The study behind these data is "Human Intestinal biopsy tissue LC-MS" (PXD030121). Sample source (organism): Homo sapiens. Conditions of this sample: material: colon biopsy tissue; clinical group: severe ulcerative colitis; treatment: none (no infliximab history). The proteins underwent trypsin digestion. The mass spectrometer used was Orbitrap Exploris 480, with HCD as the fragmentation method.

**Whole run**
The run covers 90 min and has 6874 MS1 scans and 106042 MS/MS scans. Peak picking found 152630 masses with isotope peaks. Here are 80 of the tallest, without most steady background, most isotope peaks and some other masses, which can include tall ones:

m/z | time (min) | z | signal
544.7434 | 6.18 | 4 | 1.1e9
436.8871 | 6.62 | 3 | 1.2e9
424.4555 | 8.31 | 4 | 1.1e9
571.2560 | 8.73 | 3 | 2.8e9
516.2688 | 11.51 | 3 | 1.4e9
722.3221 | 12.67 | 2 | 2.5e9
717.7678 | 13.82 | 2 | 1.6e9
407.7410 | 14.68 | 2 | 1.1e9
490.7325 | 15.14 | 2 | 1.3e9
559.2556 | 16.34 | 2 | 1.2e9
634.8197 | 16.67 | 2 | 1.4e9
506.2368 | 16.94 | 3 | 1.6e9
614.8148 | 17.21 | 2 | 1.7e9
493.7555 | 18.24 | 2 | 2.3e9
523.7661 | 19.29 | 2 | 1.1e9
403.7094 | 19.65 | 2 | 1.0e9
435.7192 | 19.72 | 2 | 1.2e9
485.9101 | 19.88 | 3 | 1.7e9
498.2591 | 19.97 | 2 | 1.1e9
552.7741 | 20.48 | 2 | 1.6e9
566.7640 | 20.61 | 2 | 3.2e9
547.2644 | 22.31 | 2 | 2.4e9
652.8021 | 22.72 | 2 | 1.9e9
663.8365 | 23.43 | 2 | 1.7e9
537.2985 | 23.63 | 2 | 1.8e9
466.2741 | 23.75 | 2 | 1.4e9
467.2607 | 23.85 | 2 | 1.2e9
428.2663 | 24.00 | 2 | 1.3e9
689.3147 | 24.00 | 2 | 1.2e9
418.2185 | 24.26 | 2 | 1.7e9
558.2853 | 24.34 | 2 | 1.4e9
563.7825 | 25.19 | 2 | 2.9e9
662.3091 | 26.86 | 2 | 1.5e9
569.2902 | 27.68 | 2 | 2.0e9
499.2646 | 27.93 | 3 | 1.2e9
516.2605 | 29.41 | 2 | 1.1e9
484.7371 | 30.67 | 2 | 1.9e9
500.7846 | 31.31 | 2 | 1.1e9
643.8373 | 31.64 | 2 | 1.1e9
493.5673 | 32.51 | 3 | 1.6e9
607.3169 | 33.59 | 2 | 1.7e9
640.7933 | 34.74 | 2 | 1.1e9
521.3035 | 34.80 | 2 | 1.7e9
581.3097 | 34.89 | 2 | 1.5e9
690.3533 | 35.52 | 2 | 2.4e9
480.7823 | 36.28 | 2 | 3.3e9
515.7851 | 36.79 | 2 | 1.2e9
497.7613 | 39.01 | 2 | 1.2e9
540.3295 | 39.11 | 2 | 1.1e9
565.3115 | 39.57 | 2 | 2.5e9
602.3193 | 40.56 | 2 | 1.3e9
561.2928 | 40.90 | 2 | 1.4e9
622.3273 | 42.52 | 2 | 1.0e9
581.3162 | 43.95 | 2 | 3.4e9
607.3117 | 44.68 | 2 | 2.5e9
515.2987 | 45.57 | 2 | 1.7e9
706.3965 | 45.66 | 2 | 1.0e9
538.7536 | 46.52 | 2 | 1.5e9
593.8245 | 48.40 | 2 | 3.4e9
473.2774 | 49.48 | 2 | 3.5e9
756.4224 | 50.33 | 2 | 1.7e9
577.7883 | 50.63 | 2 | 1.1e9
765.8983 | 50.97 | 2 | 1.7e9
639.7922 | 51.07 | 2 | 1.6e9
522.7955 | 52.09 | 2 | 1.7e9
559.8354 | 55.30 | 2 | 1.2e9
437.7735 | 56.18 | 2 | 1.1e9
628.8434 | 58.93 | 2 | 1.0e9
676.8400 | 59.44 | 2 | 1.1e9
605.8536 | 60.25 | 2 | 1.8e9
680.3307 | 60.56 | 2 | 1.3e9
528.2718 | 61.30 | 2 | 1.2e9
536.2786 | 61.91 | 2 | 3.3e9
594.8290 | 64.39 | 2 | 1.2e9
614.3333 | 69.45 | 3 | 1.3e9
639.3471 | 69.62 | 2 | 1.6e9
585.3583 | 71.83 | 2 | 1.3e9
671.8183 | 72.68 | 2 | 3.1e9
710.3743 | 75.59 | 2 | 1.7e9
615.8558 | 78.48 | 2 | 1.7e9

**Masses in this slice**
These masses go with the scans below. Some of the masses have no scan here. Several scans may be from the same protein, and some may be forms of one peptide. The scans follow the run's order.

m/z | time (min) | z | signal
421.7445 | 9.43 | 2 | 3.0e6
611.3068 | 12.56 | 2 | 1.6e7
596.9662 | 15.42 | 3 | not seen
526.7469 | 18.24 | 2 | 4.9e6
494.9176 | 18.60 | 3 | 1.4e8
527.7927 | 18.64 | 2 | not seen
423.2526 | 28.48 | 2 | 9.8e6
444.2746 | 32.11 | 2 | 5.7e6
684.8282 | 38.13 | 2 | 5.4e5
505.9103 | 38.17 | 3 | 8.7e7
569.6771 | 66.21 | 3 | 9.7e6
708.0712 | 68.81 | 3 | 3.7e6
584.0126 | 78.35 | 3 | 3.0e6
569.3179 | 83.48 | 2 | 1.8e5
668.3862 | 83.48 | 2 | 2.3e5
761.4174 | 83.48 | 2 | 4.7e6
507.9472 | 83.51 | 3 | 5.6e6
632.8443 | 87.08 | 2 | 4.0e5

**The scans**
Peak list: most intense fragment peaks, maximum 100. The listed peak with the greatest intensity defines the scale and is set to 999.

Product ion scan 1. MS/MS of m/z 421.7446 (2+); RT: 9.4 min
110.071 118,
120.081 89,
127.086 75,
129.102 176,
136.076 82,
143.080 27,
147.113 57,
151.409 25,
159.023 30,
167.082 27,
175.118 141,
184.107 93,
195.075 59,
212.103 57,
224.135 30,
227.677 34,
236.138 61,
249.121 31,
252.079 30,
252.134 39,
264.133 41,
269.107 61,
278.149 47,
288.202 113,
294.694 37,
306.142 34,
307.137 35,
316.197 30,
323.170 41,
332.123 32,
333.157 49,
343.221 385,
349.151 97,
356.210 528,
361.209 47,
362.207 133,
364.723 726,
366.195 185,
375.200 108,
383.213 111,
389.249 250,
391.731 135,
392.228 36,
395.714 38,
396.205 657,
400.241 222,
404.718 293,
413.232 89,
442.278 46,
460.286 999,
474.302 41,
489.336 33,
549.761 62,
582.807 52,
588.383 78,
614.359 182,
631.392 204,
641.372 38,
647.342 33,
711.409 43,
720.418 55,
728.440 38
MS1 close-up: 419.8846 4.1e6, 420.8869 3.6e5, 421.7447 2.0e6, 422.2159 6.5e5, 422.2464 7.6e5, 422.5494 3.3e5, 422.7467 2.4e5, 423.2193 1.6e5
Peak labels:
175.118	y1 +R
288.202	y2 +L
389.249	y3 +T
460.286	y4 +A
631.392	y5 +K(+43.01)
316.197	y5++
728.440	y6 +P
364.723	y6++
212.103	b2 +NP
278.149	b5++ +K(+43.01)AT
442.278	y4-H2O
614.359	y5-NH3
711.409	y6-NH3
356.210	y6-NH3++
195.075	b2-NH3
184.107	a2
413.232	p-NH3++
Candidates, best first:
  NPK(+43.01)ATLR	0.90
From: Hypoxia up-regulated protein 1 (HYOU1, Q9Y4L1)

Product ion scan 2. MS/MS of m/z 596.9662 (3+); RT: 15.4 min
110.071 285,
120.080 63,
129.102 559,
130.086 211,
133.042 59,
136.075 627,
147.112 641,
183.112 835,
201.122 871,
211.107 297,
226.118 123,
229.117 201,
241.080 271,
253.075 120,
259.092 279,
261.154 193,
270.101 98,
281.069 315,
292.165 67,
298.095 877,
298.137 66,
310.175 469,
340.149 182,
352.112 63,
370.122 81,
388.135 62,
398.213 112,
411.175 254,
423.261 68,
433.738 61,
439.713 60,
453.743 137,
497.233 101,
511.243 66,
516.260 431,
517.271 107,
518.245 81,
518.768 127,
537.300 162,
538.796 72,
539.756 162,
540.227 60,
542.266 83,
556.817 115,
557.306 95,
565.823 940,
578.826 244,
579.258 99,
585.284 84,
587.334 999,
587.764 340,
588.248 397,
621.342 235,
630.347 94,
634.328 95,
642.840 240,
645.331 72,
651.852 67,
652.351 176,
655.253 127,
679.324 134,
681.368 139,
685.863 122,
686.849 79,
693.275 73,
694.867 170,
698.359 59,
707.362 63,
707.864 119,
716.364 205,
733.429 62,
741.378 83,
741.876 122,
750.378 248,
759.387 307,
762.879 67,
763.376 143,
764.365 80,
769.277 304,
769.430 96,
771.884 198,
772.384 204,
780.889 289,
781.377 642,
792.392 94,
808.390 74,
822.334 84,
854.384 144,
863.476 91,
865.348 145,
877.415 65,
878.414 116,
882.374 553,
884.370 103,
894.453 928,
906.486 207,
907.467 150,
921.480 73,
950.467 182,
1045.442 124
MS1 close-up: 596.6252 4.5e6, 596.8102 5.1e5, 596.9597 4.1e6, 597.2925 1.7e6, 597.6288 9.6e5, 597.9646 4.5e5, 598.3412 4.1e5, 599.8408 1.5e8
Peak labels:
147.112	y1 +K
261.154	y2 +N
398.213	y3 +H
769.430	y6 +SLK(+43.01)
906.486	y7 +H
453.743	y7++
538.796	y9++ +GI
587.334	y10++ +P
651.852	y11++ +E
716.364	y12++ +E
780.889	y13++ +E
229.117	b2 +EV
129.102	y1-H2O
130.086	y1-NH3
642.840	y11-H2O++
707.362	y12-H2O++
707.864	y12-NH3++
771.884	y13-H2O++
772.384	y13-NH3++
211.107	b2-H2O
340.149	b3-H2O
201.122	a2
370.122	int EEE-H2O
388.135	int EEE
110.071	imm H
Candidates, best first:
  EVEEEPGIHSLK(+43.01)HNK	0.80
From: Hypoxia up-regulated protein 1 (HYOU1, Q9Y4L1), if the peptide is right

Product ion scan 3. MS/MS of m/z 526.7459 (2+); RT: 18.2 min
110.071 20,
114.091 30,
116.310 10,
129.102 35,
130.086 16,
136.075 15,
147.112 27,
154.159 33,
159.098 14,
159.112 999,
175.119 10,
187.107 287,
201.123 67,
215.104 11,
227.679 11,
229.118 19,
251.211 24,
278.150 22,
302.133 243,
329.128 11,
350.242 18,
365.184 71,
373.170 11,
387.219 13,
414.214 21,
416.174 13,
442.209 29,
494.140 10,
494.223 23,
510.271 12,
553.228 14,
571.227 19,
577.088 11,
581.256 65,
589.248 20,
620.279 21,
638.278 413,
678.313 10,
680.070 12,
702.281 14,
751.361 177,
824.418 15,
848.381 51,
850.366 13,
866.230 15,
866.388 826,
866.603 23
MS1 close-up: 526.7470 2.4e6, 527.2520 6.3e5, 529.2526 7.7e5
Peak labels:
147.112	y1 +K
278.150	y2 +M
365.184	y3 +S
494.223	y4 +E
581.256	y5 +S
638.278	y6 +G
751.361	y7 +L
866.388	y8 +D
187.107	b2 +SV
302.133	b3 +D
129.102	y1-H2O
130.086	y1-NH3
848.381	y8-H2O
159.112	a2
201.123	int DL-CO
215.104	int VD
229.118	int DL
373.170	int DLGS
Candidates, best first:
  SVDLGSESMK	0.99
From: Hypoxia up-regulated protein 1 (HYOU1, Q9Y4L1)

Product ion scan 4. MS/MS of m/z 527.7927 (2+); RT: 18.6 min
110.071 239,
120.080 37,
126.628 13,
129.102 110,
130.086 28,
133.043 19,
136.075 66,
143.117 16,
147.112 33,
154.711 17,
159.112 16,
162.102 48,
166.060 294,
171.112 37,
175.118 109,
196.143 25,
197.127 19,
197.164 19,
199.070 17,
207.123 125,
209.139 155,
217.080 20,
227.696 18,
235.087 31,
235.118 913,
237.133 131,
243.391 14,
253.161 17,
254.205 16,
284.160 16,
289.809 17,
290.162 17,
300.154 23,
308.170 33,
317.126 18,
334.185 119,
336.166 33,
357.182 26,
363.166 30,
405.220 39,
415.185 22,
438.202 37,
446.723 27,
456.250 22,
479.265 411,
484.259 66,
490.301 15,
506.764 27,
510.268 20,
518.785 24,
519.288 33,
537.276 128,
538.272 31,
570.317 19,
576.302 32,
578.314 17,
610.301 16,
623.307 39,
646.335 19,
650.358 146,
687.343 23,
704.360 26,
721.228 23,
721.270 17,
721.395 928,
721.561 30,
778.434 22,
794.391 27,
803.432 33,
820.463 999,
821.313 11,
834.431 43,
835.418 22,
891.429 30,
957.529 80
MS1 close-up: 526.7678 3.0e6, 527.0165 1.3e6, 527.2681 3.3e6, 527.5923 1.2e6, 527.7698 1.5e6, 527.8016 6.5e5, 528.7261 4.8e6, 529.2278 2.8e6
Peak labels:
175.118	y1 +R
537.276	y4 +YQA
650.358	y5 +L
721.395	y6 +A
820.463	y7 +V
957.529	y8 +H
479.265	y8++
235.118	b2 +PH
334.185	b3 +V
405.220	b4 +A
357.182	y3-NH3
803.432	y7-NH3
207.123	a2
518.785	p-H2O++
143.117	int VA-CO
171.112	int VA
209.139	int HV-CO
237.133	int HV
308.170	int HVA
363.166	int YQA
110.071	imm H
136.075	imm Y
Candidates, best first:
  PHVALYQAR	0.99
From: Hypoxia up-regulated protein 1 (HYOU1, Q9Y4L1)

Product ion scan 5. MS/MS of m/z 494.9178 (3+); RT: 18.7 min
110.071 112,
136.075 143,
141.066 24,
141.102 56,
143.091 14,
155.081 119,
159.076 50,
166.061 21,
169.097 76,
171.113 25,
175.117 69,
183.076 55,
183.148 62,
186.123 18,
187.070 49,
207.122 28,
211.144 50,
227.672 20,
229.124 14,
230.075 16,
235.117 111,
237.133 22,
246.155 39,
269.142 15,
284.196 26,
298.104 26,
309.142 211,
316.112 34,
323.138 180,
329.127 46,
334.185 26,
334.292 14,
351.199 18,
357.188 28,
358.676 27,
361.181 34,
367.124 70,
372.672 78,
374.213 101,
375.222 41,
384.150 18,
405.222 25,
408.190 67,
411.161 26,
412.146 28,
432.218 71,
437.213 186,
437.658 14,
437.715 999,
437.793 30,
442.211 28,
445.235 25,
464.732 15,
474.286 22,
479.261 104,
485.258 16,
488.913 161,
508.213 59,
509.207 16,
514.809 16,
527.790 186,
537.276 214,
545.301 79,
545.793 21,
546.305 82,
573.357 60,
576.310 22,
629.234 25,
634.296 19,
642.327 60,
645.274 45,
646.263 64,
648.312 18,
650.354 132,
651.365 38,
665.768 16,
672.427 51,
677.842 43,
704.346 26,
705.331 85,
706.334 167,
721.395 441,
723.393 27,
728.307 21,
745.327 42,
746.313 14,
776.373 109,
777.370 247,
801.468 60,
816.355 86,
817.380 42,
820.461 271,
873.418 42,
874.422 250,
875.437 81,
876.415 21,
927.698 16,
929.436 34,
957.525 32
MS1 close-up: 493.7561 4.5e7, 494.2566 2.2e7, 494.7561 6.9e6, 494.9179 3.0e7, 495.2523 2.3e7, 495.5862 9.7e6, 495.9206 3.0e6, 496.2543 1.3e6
Relative to scan 4, this peptide measures about 428.16 Da heavier. Recurring here: that scan's y1, y4, y5, y6, y7, y8 and y8++.
Peak labels:
175.117	y1 +R
246.155	y2 +A
374.213	y3 +Q
537.276	y4 +Y
269.142	y4++
650.354	y5 +L
721.395	y6 +A
820.461	y7 +V
957.525	y8 +H
479.261	y8++
527.790	y9++ +P
642.327	y11++ +DN
677.842	y12++ +A
229.124	y2-NH3
357.188	y3-NH3
183.076	b2-NH3
298.104	b3-NH3
411.161	b4-H2O
412.146	b4-NH3
508.213	b5-H2O
645.274	b6-H2O
646.263	b6-NH3
323.138	b6-H2O++
745.327	b7-NH3
372.672	b7-H2O++
816.355	b8-NH3
408.190	b8-H2O++
929.436	b9-NH3
464.732	b9-H2O++
488.913	p-H2O+++
159.076	int AD-CO
171.113	int VA
187.070	int AD
207.122	int PH-CO
230.075	int DN
235.117	int PH
237.133	int HV
284.196	int VAL
334.185	int PHV
405.222	int PHVA
110.071	imm H
136.075	imm Y
Candidates, best first:
  QADNPHVALYQAR	0.99
From: Hypoxia up-regulated protein 1 (HYOU1, Q9Y4L1)
Likely interfering peptide: IPAC(+57.02)IAGER [z=2] - b2 211.144, y3 361.181, y4 432.218, b4 442.211, y5 545.301, y6 705.331, y8 873.418

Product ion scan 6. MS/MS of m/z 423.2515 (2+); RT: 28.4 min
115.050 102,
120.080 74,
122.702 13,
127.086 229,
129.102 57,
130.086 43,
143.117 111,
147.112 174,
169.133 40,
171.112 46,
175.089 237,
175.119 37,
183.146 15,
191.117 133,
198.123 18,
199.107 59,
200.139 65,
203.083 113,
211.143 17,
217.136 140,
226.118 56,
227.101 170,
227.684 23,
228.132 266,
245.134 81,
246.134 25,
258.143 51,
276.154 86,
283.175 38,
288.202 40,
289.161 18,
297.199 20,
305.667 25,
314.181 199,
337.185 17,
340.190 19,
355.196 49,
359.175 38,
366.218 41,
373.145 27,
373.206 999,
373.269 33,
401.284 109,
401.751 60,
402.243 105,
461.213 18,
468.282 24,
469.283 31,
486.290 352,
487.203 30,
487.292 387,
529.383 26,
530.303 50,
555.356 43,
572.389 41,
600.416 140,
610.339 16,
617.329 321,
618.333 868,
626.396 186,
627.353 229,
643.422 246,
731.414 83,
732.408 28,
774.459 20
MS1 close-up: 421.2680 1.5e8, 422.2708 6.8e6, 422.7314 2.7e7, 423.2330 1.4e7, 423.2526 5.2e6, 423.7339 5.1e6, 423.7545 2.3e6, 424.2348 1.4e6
Peak labels:
175.119	y1 +R
288.202	y2 +L
401.284	y3 +L
572.389	y4 +K(+43.01)
643.422	y5 +A
774.459	y6 +M
203.083	b2 +AM
555.356	y4-NH3
626.396	y5-NH3
175.089	a2
Candidates, best first:
  AMAK(+43.01)LLR	0.40
From: Hypoxia up-regulated protein 1 (HYOU1, Q9Y4L1), if the peptide is right

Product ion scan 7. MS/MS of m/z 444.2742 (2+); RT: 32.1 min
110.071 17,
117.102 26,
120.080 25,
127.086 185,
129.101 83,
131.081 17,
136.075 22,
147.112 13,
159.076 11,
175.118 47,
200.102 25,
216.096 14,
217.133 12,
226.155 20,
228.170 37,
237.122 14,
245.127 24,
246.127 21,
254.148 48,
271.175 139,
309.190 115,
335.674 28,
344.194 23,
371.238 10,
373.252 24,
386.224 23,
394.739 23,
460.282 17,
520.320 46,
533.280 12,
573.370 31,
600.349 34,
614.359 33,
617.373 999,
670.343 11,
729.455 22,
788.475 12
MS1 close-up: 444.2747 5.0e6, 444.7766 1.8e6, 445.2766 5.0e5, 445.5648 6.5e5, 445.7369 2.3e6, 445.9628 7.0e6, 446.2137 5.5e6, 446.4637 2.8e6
Peak labels:
175.118	y1 +R
373.252	y3 +VV
520.320	y4 +F
617.373	y5 +P
309.190	y5++
788.475	y6 +K(+43.01)
394.739	y6++
271.175	b2 +VK(+43.01)
614.359	b5 +PFV
600.349	y5-NH3
386.224	y6-NH3++
254.148	b2-NH3
217.133	int PF-CO
245.127	int PF
344.194	int PFV
120.080	imm F
Candidates, best first:
  VK(+43.01)PFVVR	0.90
From: Hypoxia up-regulated protein 1 (HYOU1, Q9Y4L1)

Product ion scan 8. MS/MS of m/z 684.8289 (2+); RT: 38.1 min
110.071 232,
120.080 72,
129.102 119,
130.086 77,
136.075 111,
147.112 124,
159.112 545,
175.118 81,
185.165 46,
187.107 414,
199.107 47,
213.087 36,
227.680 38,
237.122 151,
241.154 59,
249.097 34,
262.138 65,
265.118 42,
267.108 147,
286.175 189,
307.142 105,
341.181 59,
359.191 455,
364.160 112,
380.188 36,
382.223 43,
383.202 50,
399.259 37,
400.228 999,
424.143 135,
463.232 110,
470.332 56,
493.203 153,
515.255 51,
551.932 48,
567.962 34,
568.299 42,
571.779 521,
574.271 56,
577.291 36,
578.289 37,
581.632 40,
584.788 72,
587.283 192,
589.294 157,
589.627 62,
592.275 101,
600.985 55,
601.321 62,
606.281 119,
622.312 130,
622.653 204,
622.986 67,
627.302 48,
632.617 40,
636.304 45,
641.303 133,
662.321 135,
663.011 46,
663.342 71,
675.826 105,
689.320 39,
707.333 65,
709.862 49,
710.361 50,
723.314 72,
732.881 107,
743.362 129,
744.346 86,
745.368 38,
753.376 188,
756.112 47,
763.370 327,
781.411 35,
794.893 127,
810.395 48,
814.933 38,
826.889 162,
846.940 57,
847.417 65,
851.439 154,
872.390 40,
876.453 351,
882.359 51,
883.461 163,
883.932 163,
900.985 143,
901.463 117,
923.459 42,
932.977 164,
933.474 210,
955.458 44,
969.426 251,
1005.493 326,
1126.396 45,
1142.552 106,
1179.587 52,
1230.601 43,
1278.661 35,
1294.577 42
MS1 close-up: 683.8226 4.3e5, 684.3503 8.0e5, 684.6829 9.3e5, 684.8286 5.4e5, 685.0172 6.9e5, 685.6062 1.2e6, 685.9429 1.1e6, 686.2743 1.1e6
Peak labels:
175.118	y1 +R
400.228	y3 +PQ
515.255	y4 +D
662.321	y5 +F
763.370	y6 +T
876.453	y7 +L
1005.493	y8 +E
1142.552	y9 +H
571.779	y9++
636.304	y10++ +E
364.160	b3 +PEH
493.203	b4 +E
606.281	b5 +L
707.333	b6 +T
969.426	b8 +FD
383.202	y3-NH3
627.302	y10-H2O++
689.320	b6-H2O
199.107	a2
578.289	a5
675.826	p-H2O++
380.188	int HEL
110.071	imm H
120.080	imm F
Candidates, best first:
  PEHELTFDPQR	0.99
From: Hypoxia up-regulated protein 1 (HYOU1, Q9Y4L1)

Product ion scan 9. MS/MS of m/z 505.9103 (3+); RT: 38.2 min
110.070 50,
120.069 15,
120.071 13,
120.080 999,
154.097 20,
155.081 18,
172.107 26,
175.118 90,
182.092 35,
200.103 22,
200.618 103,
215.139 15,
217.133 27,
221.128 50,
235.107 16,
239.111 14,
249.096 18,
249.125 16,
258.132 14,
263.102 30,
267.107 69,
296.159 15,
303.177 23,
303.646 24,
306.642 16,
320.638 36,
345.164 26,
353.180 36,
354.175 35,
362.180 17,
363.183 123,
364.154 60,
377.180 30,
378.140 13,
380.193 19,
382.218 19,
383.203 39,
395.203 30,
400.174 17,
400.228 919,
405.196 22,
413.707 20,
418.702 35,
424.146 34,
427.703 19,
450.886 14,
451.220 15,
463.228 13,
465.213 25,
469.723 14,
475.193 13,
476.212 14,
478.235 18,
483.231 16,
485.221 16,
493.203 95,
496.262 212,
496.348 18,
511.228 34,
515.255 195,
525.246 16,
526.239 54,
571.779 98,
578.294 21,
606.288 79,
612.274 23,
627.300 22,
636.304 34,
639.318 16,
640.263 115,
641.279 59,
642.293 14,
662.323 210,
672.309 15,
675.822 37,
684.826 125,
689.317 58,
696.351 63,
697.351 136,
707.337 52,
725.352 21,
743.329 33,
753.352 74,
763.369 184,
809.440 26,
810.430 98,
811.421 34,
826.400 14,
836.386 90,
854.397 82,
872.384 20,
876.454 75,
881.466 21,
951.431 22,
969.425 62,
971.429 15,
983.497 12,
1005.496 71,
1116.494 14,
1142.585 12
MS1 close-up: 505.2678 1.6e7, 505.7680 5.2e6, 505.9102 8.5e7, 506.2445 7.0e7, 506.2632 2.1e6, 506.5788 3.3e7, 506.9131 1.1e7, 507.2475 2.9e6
Compared with scan 8, the neutral mass is about 147.07 Da heavier. Recurring here: scan 8's y3, y4, y5, y6, y7, y8, y9++ and y10++. Shifted by that mass: scan 8's b3 to 511.228 (b4 here), b4 to 640.263 (b5 here), b5 to 753.352 (b6 here), b6 to 854.397 (b7 here), b8 to 1116.494 (b9 here).
Peak labels:
175.118	y1 +R
303.177	y2 +Q
400.228	y3 +P
200.618	y3++
515.255	y4 +D
258.132	y4++
662.323	y5 +F
763.369	y6 +T
876.454	y7 +L
1005.496	y8 +E
571.779	y9++ +H
636.304	y10++ +E
684.826	y11++ +P
511.228	b4
640.263	b5 +E
320.638	b5++
753.352	b6 +L
377.180	b6++
854.397	b7 +T
427.703	b7++
1116.494	b9 +FD
382.218	y3-H2O
383.203	y3-NH3
249.125	y4-H2O++
627.300	y10-H2O++
675.822	y11-H2O++
836.386	b7-H2O
418.702	b7-H2O++
217.133	a2
483.231	a4
612.274	a5
826.400	a7
215.139	int LT
235.107	int FD-CO
239.111	int EH-CO
249.096	int EH-H2O
263.102	int FD
267.107	int EH
362.180	int HEL-H2O
380.193	int HEL
493.203	int PEHE
606.288	int PEHEL
707.337	int PEHELT
110.070	imm H
120.080	imm F
Candidates, best first:
  FPEHELTFDPQR	0.99
From: Hypoxia up-regulated protein 1 (HYOU1, Q9Y4L1)

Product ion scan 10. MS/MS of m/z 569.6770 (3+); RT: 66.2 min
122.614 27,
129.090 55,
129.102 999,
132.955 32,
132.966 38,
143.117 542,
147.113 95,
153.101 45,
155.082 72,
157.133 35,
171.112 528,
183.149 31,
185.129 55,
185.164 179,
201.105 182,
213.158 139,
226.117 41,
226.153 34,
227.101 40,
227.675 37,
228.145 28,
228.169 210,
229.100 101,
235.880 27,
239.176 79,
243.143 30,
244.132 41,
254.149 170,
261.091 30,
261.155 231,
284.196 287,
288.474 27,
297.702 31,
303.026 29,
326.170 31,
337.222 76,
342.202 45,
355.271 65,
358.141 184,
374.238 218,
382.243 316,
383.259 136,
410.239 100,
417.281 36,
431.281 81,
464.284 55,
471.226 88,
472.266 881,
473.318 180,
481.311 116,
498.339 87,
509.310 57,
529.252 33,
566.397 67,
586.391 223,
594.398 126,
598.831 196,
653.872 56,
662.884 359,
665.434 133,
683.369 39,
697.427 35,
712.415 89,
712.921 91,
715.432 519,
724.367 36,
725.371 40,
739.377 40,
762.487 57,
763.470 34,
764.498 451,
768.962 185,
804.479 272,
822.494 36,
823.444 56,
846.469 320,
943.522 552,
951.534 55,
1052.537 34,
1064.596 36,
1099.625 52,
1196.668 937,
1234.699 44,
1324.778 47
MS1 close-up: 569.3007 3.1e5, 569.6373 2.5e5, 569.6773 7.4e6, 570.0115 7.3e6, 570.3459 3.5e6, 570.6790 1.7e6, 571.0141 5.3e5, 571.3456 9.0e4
Peak labels:
147.113	y1 +K
261.155	y2 +N
374.238	y3 +L
586.391	y5 +IV
715.432	y6 +E
846.469	y7 +M
943.522	y8 +P
472.266	y8++
1099.625	y10 +GV
1196.668	y11 +P
598.831	y11++
1324.778	y12 +K
662.884	y12++
712.415	y13++ +V
768.962	y14++ +I
804.479	y15++ +A
171.112	b2 +VA
284.196	b3 +I
383.259	b4 +V
665.434	b7 +KPG
764.498	b8 +V
431.281	b9++ +P
1234.699	b12 +MEI
129.102	y1-H2O
243.143	y2-H2O
244.132	y2-NH3
697.427	y6-H2O
653.872	y12-H2O++
153.101	b2-H2O
143.117	a2
355.271	a4
155.082	int PG
157.133	int AI-CO
185.129	int AI
185.164	int IV-CO
201.105	int PM-CO
213.158	int IV
226.153	int KP
228.169	int VK
229.100	int PM
254.149	int PGV
261.091	int ME
342.202	int EIV
358.141	int PME
382.243	int VKPG
471.226	int PMEI
712.921	y13++ iso1
Candidates, best first:
  VAIVKPGVPMEIVLNK	0.99
From: Hypoxia up-regulated protein 1 (HYOU1, Q9Y4L1)

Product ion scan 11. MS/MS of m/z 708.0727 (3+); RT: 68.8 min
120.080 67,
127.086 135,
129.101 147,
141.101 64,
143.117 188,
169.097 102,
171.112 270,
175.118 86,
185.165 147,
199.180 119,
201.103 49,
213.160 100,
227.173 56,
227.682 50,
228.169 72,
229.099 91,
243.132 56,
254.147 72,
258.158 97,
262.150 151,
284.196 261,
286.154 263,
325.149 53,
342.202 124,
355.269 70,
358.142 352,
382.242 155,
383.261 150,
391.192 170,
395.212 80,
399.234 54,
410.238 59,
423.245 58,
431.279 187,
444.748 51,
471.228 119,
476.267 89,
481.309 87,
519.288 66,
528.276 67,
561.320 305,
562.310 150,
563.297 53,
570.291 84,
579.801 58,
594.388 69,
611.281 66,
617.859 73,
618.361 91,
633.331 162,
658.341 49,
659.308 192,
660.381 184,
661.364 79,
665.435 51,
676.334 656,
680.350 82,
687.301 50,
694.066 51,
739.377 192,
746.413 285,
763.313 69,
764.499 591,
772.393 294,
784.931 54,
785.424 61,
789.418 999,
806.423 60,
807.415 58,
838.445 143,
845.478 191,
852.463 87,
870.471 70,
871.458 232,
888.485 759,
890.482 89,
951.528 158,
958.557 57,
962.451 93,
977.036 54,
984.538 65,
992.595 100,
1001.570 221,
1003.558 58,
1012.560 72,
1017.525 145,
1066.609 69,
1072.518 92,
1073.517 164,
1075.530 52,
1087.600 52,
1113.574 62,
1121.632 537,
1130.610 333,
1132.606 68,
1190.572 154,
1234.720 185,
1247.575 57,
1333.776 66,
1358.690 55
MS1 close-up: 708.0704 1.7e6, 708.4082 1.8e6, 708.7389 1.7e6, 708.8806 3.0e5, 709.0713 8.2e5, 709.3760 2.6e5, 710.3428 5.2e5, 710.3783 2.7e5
Relative to scan 10, the neutral mass is about 415.19 Da heavier. The peaks in common include scan 10's b2, b3, b4, b7, b8, b9++ and b12. Moved by the same mass: that scan's y2 to 676.334 (y5 here), y3 to 789.418 (y6 here), y5 to 1001.570 (y8 here), y6 to 1130.610 (y9 here), y8 to 1358.690 (y11 here).
Peak labels:
175.118	y1 +R
262.150	y2 +S
391.192	y3 +E
676.334	y5 +NK(+43.01)
789.418	y6 +L
395.212	y6++
888.485	y7 +V
444.748	y7++
1001.570	y8 +I
1130.610	y9 +E
1358.690	y11 +PM
806.423	y14++ +PGV
870.471	y15++ +K
171.112	b2 +VA
284.196	b3 +I
383.261	b4 +V
665.435	b7 +KPG
764.499	b8 +V
431.279	b9++ +P
992.595	b10 +M
1121.632	b11 +E
561.320	b11++
1234.720	b12 +I
617.859	b12++
1333.776	b13 +V
659.308	y5-NH3
772.393	y6-NH3
871.458	y7-NH3
984.538	y8-NH3
1113.574	y9-NH3
1003.558	y18-NH3++
143.117	a2
355.269	a4
185.165	int IV-CO
201.103	int PM-CO
213.160	int IV
228.169	int VK
229.099	int PM
243.132	int EI
254.147	int PGV
342.202	int EIV
358.142	int PME
382.242	int VKPG
399.234	int LNK(+43.01)
471.228	int PMEI
528.276	int LNK(+43.01)E
570.291	int PMEIV
611.281	int PGVPME
618.361	b12++ iso1
Candidates, best first:
  VAIVKPGVPMEIVLNK(+43.01)ESR	0.90
From: Hypoxia up-regulated protein 1 (HYOU1, Q9Y4L1)

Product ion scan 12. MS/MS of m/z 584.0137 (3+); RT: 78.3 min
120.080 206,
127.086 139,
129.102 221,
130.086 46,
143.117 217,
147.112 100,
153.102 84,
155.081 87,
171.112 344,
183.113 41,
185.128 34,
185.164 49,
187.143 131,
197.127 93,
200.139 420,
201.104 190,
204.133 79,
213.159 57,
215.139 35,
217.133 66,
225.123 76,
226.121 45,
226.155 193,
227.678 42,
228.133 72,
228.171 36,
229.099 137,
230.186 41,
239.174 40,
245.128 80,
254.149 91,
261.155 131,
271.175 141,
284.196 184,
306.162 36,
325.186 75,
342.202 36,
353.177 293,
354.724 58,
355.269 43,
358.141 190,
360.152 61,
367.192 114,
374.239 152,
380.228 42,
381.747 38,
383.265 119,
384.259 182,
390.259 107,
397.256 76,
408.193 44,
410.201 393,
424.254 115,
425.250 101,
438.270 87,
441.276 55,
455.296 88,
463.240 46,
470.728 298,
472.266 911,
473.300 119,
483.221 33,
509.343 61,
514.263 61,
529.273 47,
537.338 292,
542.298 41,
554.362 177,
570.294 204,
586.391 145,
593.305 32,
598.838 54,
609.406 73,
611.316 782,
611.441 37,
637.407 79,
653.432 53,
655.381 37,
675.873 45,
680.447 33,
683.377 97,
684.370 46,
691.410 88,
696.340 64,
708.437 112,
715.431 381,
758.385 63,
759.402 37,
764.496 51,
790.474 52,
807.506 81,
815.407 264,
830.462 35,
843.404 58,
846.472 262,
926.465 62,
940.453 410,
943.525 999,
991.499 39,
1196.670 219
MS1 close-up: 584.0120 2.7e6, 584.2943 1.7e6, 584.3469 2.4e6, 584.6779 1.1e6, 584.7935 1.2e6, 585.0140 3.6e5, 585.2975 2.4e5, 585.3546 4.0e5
Against scan 10, this peptide measures about 43.01 Da heavier. Shared peaks include that scan's y3, y5, y6, y7, y8, y8++, y11 and y11++. Moved by the same mass: that scan's b7 to 708.437, b8 to 807.506.
Peak labels:
147.112	y1 +K
261.155	y2 +N
374.239	y3 +L
586.391	y5 +IV
715.431	y6 +E
846.472	y7 +M
943.525	y8 +P
472.266	y8++
1196.670	y11 +PGV
598.838	y11++
171.112	b2 +VA
284.196	b3 +I
383.265	b4 +V
554.362	b5 +K(+43.01)
708.437	b7 +PG
354.724	b7++
807.506	b8 +V
129.102	y1-H2O
130.086	y1-NH3
455.296	y4-H2O
675.873	y12-NH3++
153.102	b2-H2O
537.338	b5-NH3
691.410	b7-NH3
143.117	a2
355.269	a4
680.447	a7
254.149	int PGV
342.202	int EIV
358.141	int PME
384.259	int IVK(+43.01)
425.250	int VK(+43.01)PG
570.294	int PMEIV
683.377	int PMEIVL
Candidates, best first:
  VAIVK(+43.01)PGVPMEIVLNK	0.90
From: Hypoxia up-regulated protein 1 (HYOU1, Q9Y4L1)

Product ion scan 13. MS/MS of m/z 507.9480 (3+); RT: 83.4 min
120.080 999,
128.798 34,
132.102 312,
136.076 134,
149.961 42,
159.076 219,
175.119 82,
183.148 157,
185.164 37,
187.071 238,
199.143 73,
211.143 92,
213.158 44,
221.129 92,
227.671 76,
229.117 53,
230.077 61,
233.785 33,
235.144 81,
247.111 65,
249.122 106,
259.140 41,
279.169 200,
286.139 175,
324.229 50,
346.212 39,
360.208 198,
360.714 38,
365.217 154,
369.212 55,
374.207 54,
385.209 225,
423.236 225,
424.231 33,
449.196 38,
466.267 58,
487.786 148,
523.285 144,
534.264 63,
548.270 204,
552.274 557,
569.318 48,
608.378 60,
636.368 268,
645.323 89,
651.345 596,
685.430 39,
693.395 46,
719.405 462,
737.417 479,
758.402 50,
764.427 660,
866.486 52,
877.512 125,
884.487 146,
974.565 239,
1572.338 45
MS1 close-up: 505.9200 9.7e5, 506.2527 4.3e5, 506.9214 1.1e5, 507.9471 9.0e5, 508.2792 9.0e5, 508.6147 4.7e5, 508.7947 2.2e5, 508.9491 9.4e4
Peak labels:
175.119	y1 +R
423.236	y3 +FT
552.274	y4 +E
651.345	y5 +V
764.427	y6 +L
877.512	y7 +I
974.565	y8 +P
487.786	y8++
569.318	y9++ +Y
187.071	b2 +DA
286.139	b3 +V
385.209	b4 +V
548.270	b5 +Y
645.323	b6 +P
758.402	b7 +I
259.140	y2-NH3
534.264	y4-H2O
374.207	y6-NH3++
159.076	a2
183.148	int PI-CO
185.164	int LV-CO
199.143	int VV
211.143	int PI
213.158	int LV
221.129	int FT-CO
229.117	int VE
249.122	int FT
324.229	int PIL
120.080	imm F
136.076	imm Y
Candidates, best first:
  DAVVYPILVEFTR	0.99
From: Hypoxia up-regulated protein 1 (HYOU1, Q9Y4L1)

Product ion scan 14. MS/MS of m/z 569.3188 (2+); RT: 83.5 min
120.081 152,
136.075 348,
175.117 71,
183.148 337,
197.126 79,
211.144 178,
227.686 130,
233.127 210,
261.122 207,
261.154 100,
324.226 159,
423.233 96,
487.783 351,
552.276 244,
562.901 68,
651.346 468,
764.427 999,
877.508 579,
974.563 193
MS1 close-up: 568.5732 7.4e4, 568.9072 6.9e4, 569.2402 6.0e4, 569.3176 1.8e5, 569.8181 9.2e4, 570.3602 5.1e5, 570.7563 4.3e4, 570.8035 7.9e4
Compared with scan 13, this peptide measures about 384.20 Da lighter. The two peak together, so the shorter may have broken off the longer in the ion source. Recurring here: that scan's y1, y3, y4, y5, y6, y7, y8 and y8++. Moved by the same mass: scan 13's b6 to 261.122 (b2 here).
Peak labels:
175.117	y1 +R
423.233	y3 +FT
552.276	y4 +E
651.346	y5 +V
764.427	y6 +L
877.508	y7 +I
974.563	y8 +P
487.783	y8++
261.122	b2 +YP
233.127	a2
183.148	int PI-CO
211.144	int PI
324.226	int PIL
120.081	imm F
136.075	imm Y
Candidates, best first:
  YPILVEFTR	0.99
From: Hypoxia up-regulated protein 1 (HYOU1, Q9Y4L1)

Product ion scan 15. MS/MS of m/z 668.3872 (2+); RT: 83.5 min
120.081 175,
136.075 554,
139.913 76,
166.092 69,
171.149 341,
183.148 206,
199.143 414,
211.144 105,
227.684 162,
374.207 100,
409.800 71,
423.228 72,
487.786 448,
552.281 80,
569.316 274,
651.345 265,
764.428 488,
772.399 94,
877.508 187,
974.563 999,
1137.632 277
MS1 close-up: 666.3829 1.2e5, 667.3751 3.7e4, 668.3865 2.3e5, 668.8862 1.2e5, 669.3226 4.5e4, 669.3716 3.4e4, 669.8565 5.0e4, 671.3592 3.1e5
Against scan 13, the neutral mass is about 186.06 Da lighter. The two peak together, so the shorter may have broken off the longer in the ion source. Recurring here: that scan's y4, y5, y6, y7, y8, y8++ and y9++. Shifted by that mass: that scan's b4 to 199.143 (b2 here).
Peak labels:
552.281	y4
651.345	y5 +V
764.428	y6 +L
877.508	y7 +I
974.563	y8 +P
487.786	y8++
1137.632	y9 +Y
569.316	y9++
199.143	b2 +VV
374.207	y6-NH3++
171.149	a2
183.148	int PI-CO
211.144	int PI
120.081	imm F
136.075	imm Y
Candidates, best first:
  VVYPILVEFTR	0.99
From: Hypoxia up-regulated protein 1 (HYOU1, Q9Y4L1)

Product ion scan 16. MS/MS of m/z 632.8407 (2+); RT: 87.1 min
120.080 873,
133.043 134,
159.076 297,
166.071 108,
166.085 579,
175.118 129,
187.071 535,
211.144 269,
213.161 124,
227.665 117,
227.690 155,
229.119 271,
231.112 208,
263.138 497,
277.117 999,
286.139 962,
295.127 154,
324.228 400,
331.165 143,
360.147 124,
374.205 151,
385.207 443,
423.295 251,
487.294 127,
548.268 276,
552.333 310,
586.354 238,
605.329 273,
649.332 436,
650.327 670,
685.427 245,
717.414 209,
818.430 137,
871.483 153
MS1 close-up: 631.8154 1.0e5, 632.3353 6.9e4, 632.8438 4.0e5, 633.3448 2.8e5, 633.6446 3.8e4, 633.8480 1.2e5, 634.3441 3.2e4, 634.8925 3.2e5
Against scan 13, this peptide measures about 257.16 Da lighter. Recurring here: scan 13's b2, b3, b4 and b5. Moved by the same mass: that scan's y3 to 166.085 (y1 here), y4 to 295.127 (y2 here), y8 to 717.414 (y6 here).
Peak labels:
166.085	y1 +F
295.127	y2 +E
717.414	y6
187.071	b2 +DA
286.139	b3 +V
385.207	b4 +V
548.268	b5 +Y
871.483	b8 +PIL
277.117	y2-H2O
159.076	a2
211.144	int PI
213.161	int LV
229.119	int VE
263.138	int VY
324.228	int PIL
374.205	int YPI
423.295	int PILV
552.333	int PILVE
120.080	imm F
Candidates, best first:
  DAVVYPILVEF	0.99
From: Hypoxia up-regulated protein 1 (HYOU1, Q9Y4L1)

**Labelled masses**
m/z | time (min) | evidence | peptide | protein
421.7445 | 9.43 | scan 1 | NPK(+43.01)ATLR | HYOU1
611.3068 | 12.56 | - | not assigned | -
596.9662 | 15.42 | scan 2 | EVEEEPGIHSLK(+43.01)HNK (uncertain) | HYOU1, if the peptide is right
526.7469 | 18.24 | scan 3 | SVDLGSESMK | HYOU1
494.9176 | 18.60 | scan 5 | QADNPHVALYQAR | HYOU1
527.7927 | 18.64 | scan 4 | PHVALYQAR | HYOU1
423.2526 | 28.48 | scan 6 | AMAK(+43.01)LLR (only a guess) | HYOU1, if the peptide is right
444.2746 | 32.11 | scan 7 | VK(+43.01)PFVVR | HYOU1
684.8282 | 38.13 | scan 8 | PEHELTFDPQR | HYOU1
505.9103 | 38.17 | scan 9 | FPEHELTFDPQR | HYOU1
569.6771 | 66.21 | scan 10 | VAIVKPGVPMEIVLNK | HYOU1
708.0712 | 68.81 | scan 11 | VAIVKPGVPMEIVLNK(+43.01)ESR | HYOU1
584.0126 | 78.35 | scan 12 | VAIVK(+43.01)PGVPMEIVLNK | HYOU1
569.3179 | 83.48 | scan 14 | YPILVEFTR | HYOU1
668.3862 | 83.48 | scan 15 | VVYPILVEFTR | HYOU1
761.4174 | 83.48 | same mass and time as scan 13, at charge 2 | DAVVYPILVEFTR | HYOU1
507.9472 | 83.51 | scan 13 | DAVVYPILVEFTR | HYOU1
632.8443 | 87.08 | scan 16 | DAVVYPILVEF | HYOU1

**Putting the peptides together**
- Scans 1, 3, 4, 5, 7, 8, 9, 10, 11, 12, 13, 14, 15 and 16: 13 peptides of Hypoxia up-regulated protein 1 (HYOU1, Q9Y4L1). These scans cover residues 37-65, 92-98, 107-131 and 432-451 of its 999 residues. Scans 2 and 6 may belong here too.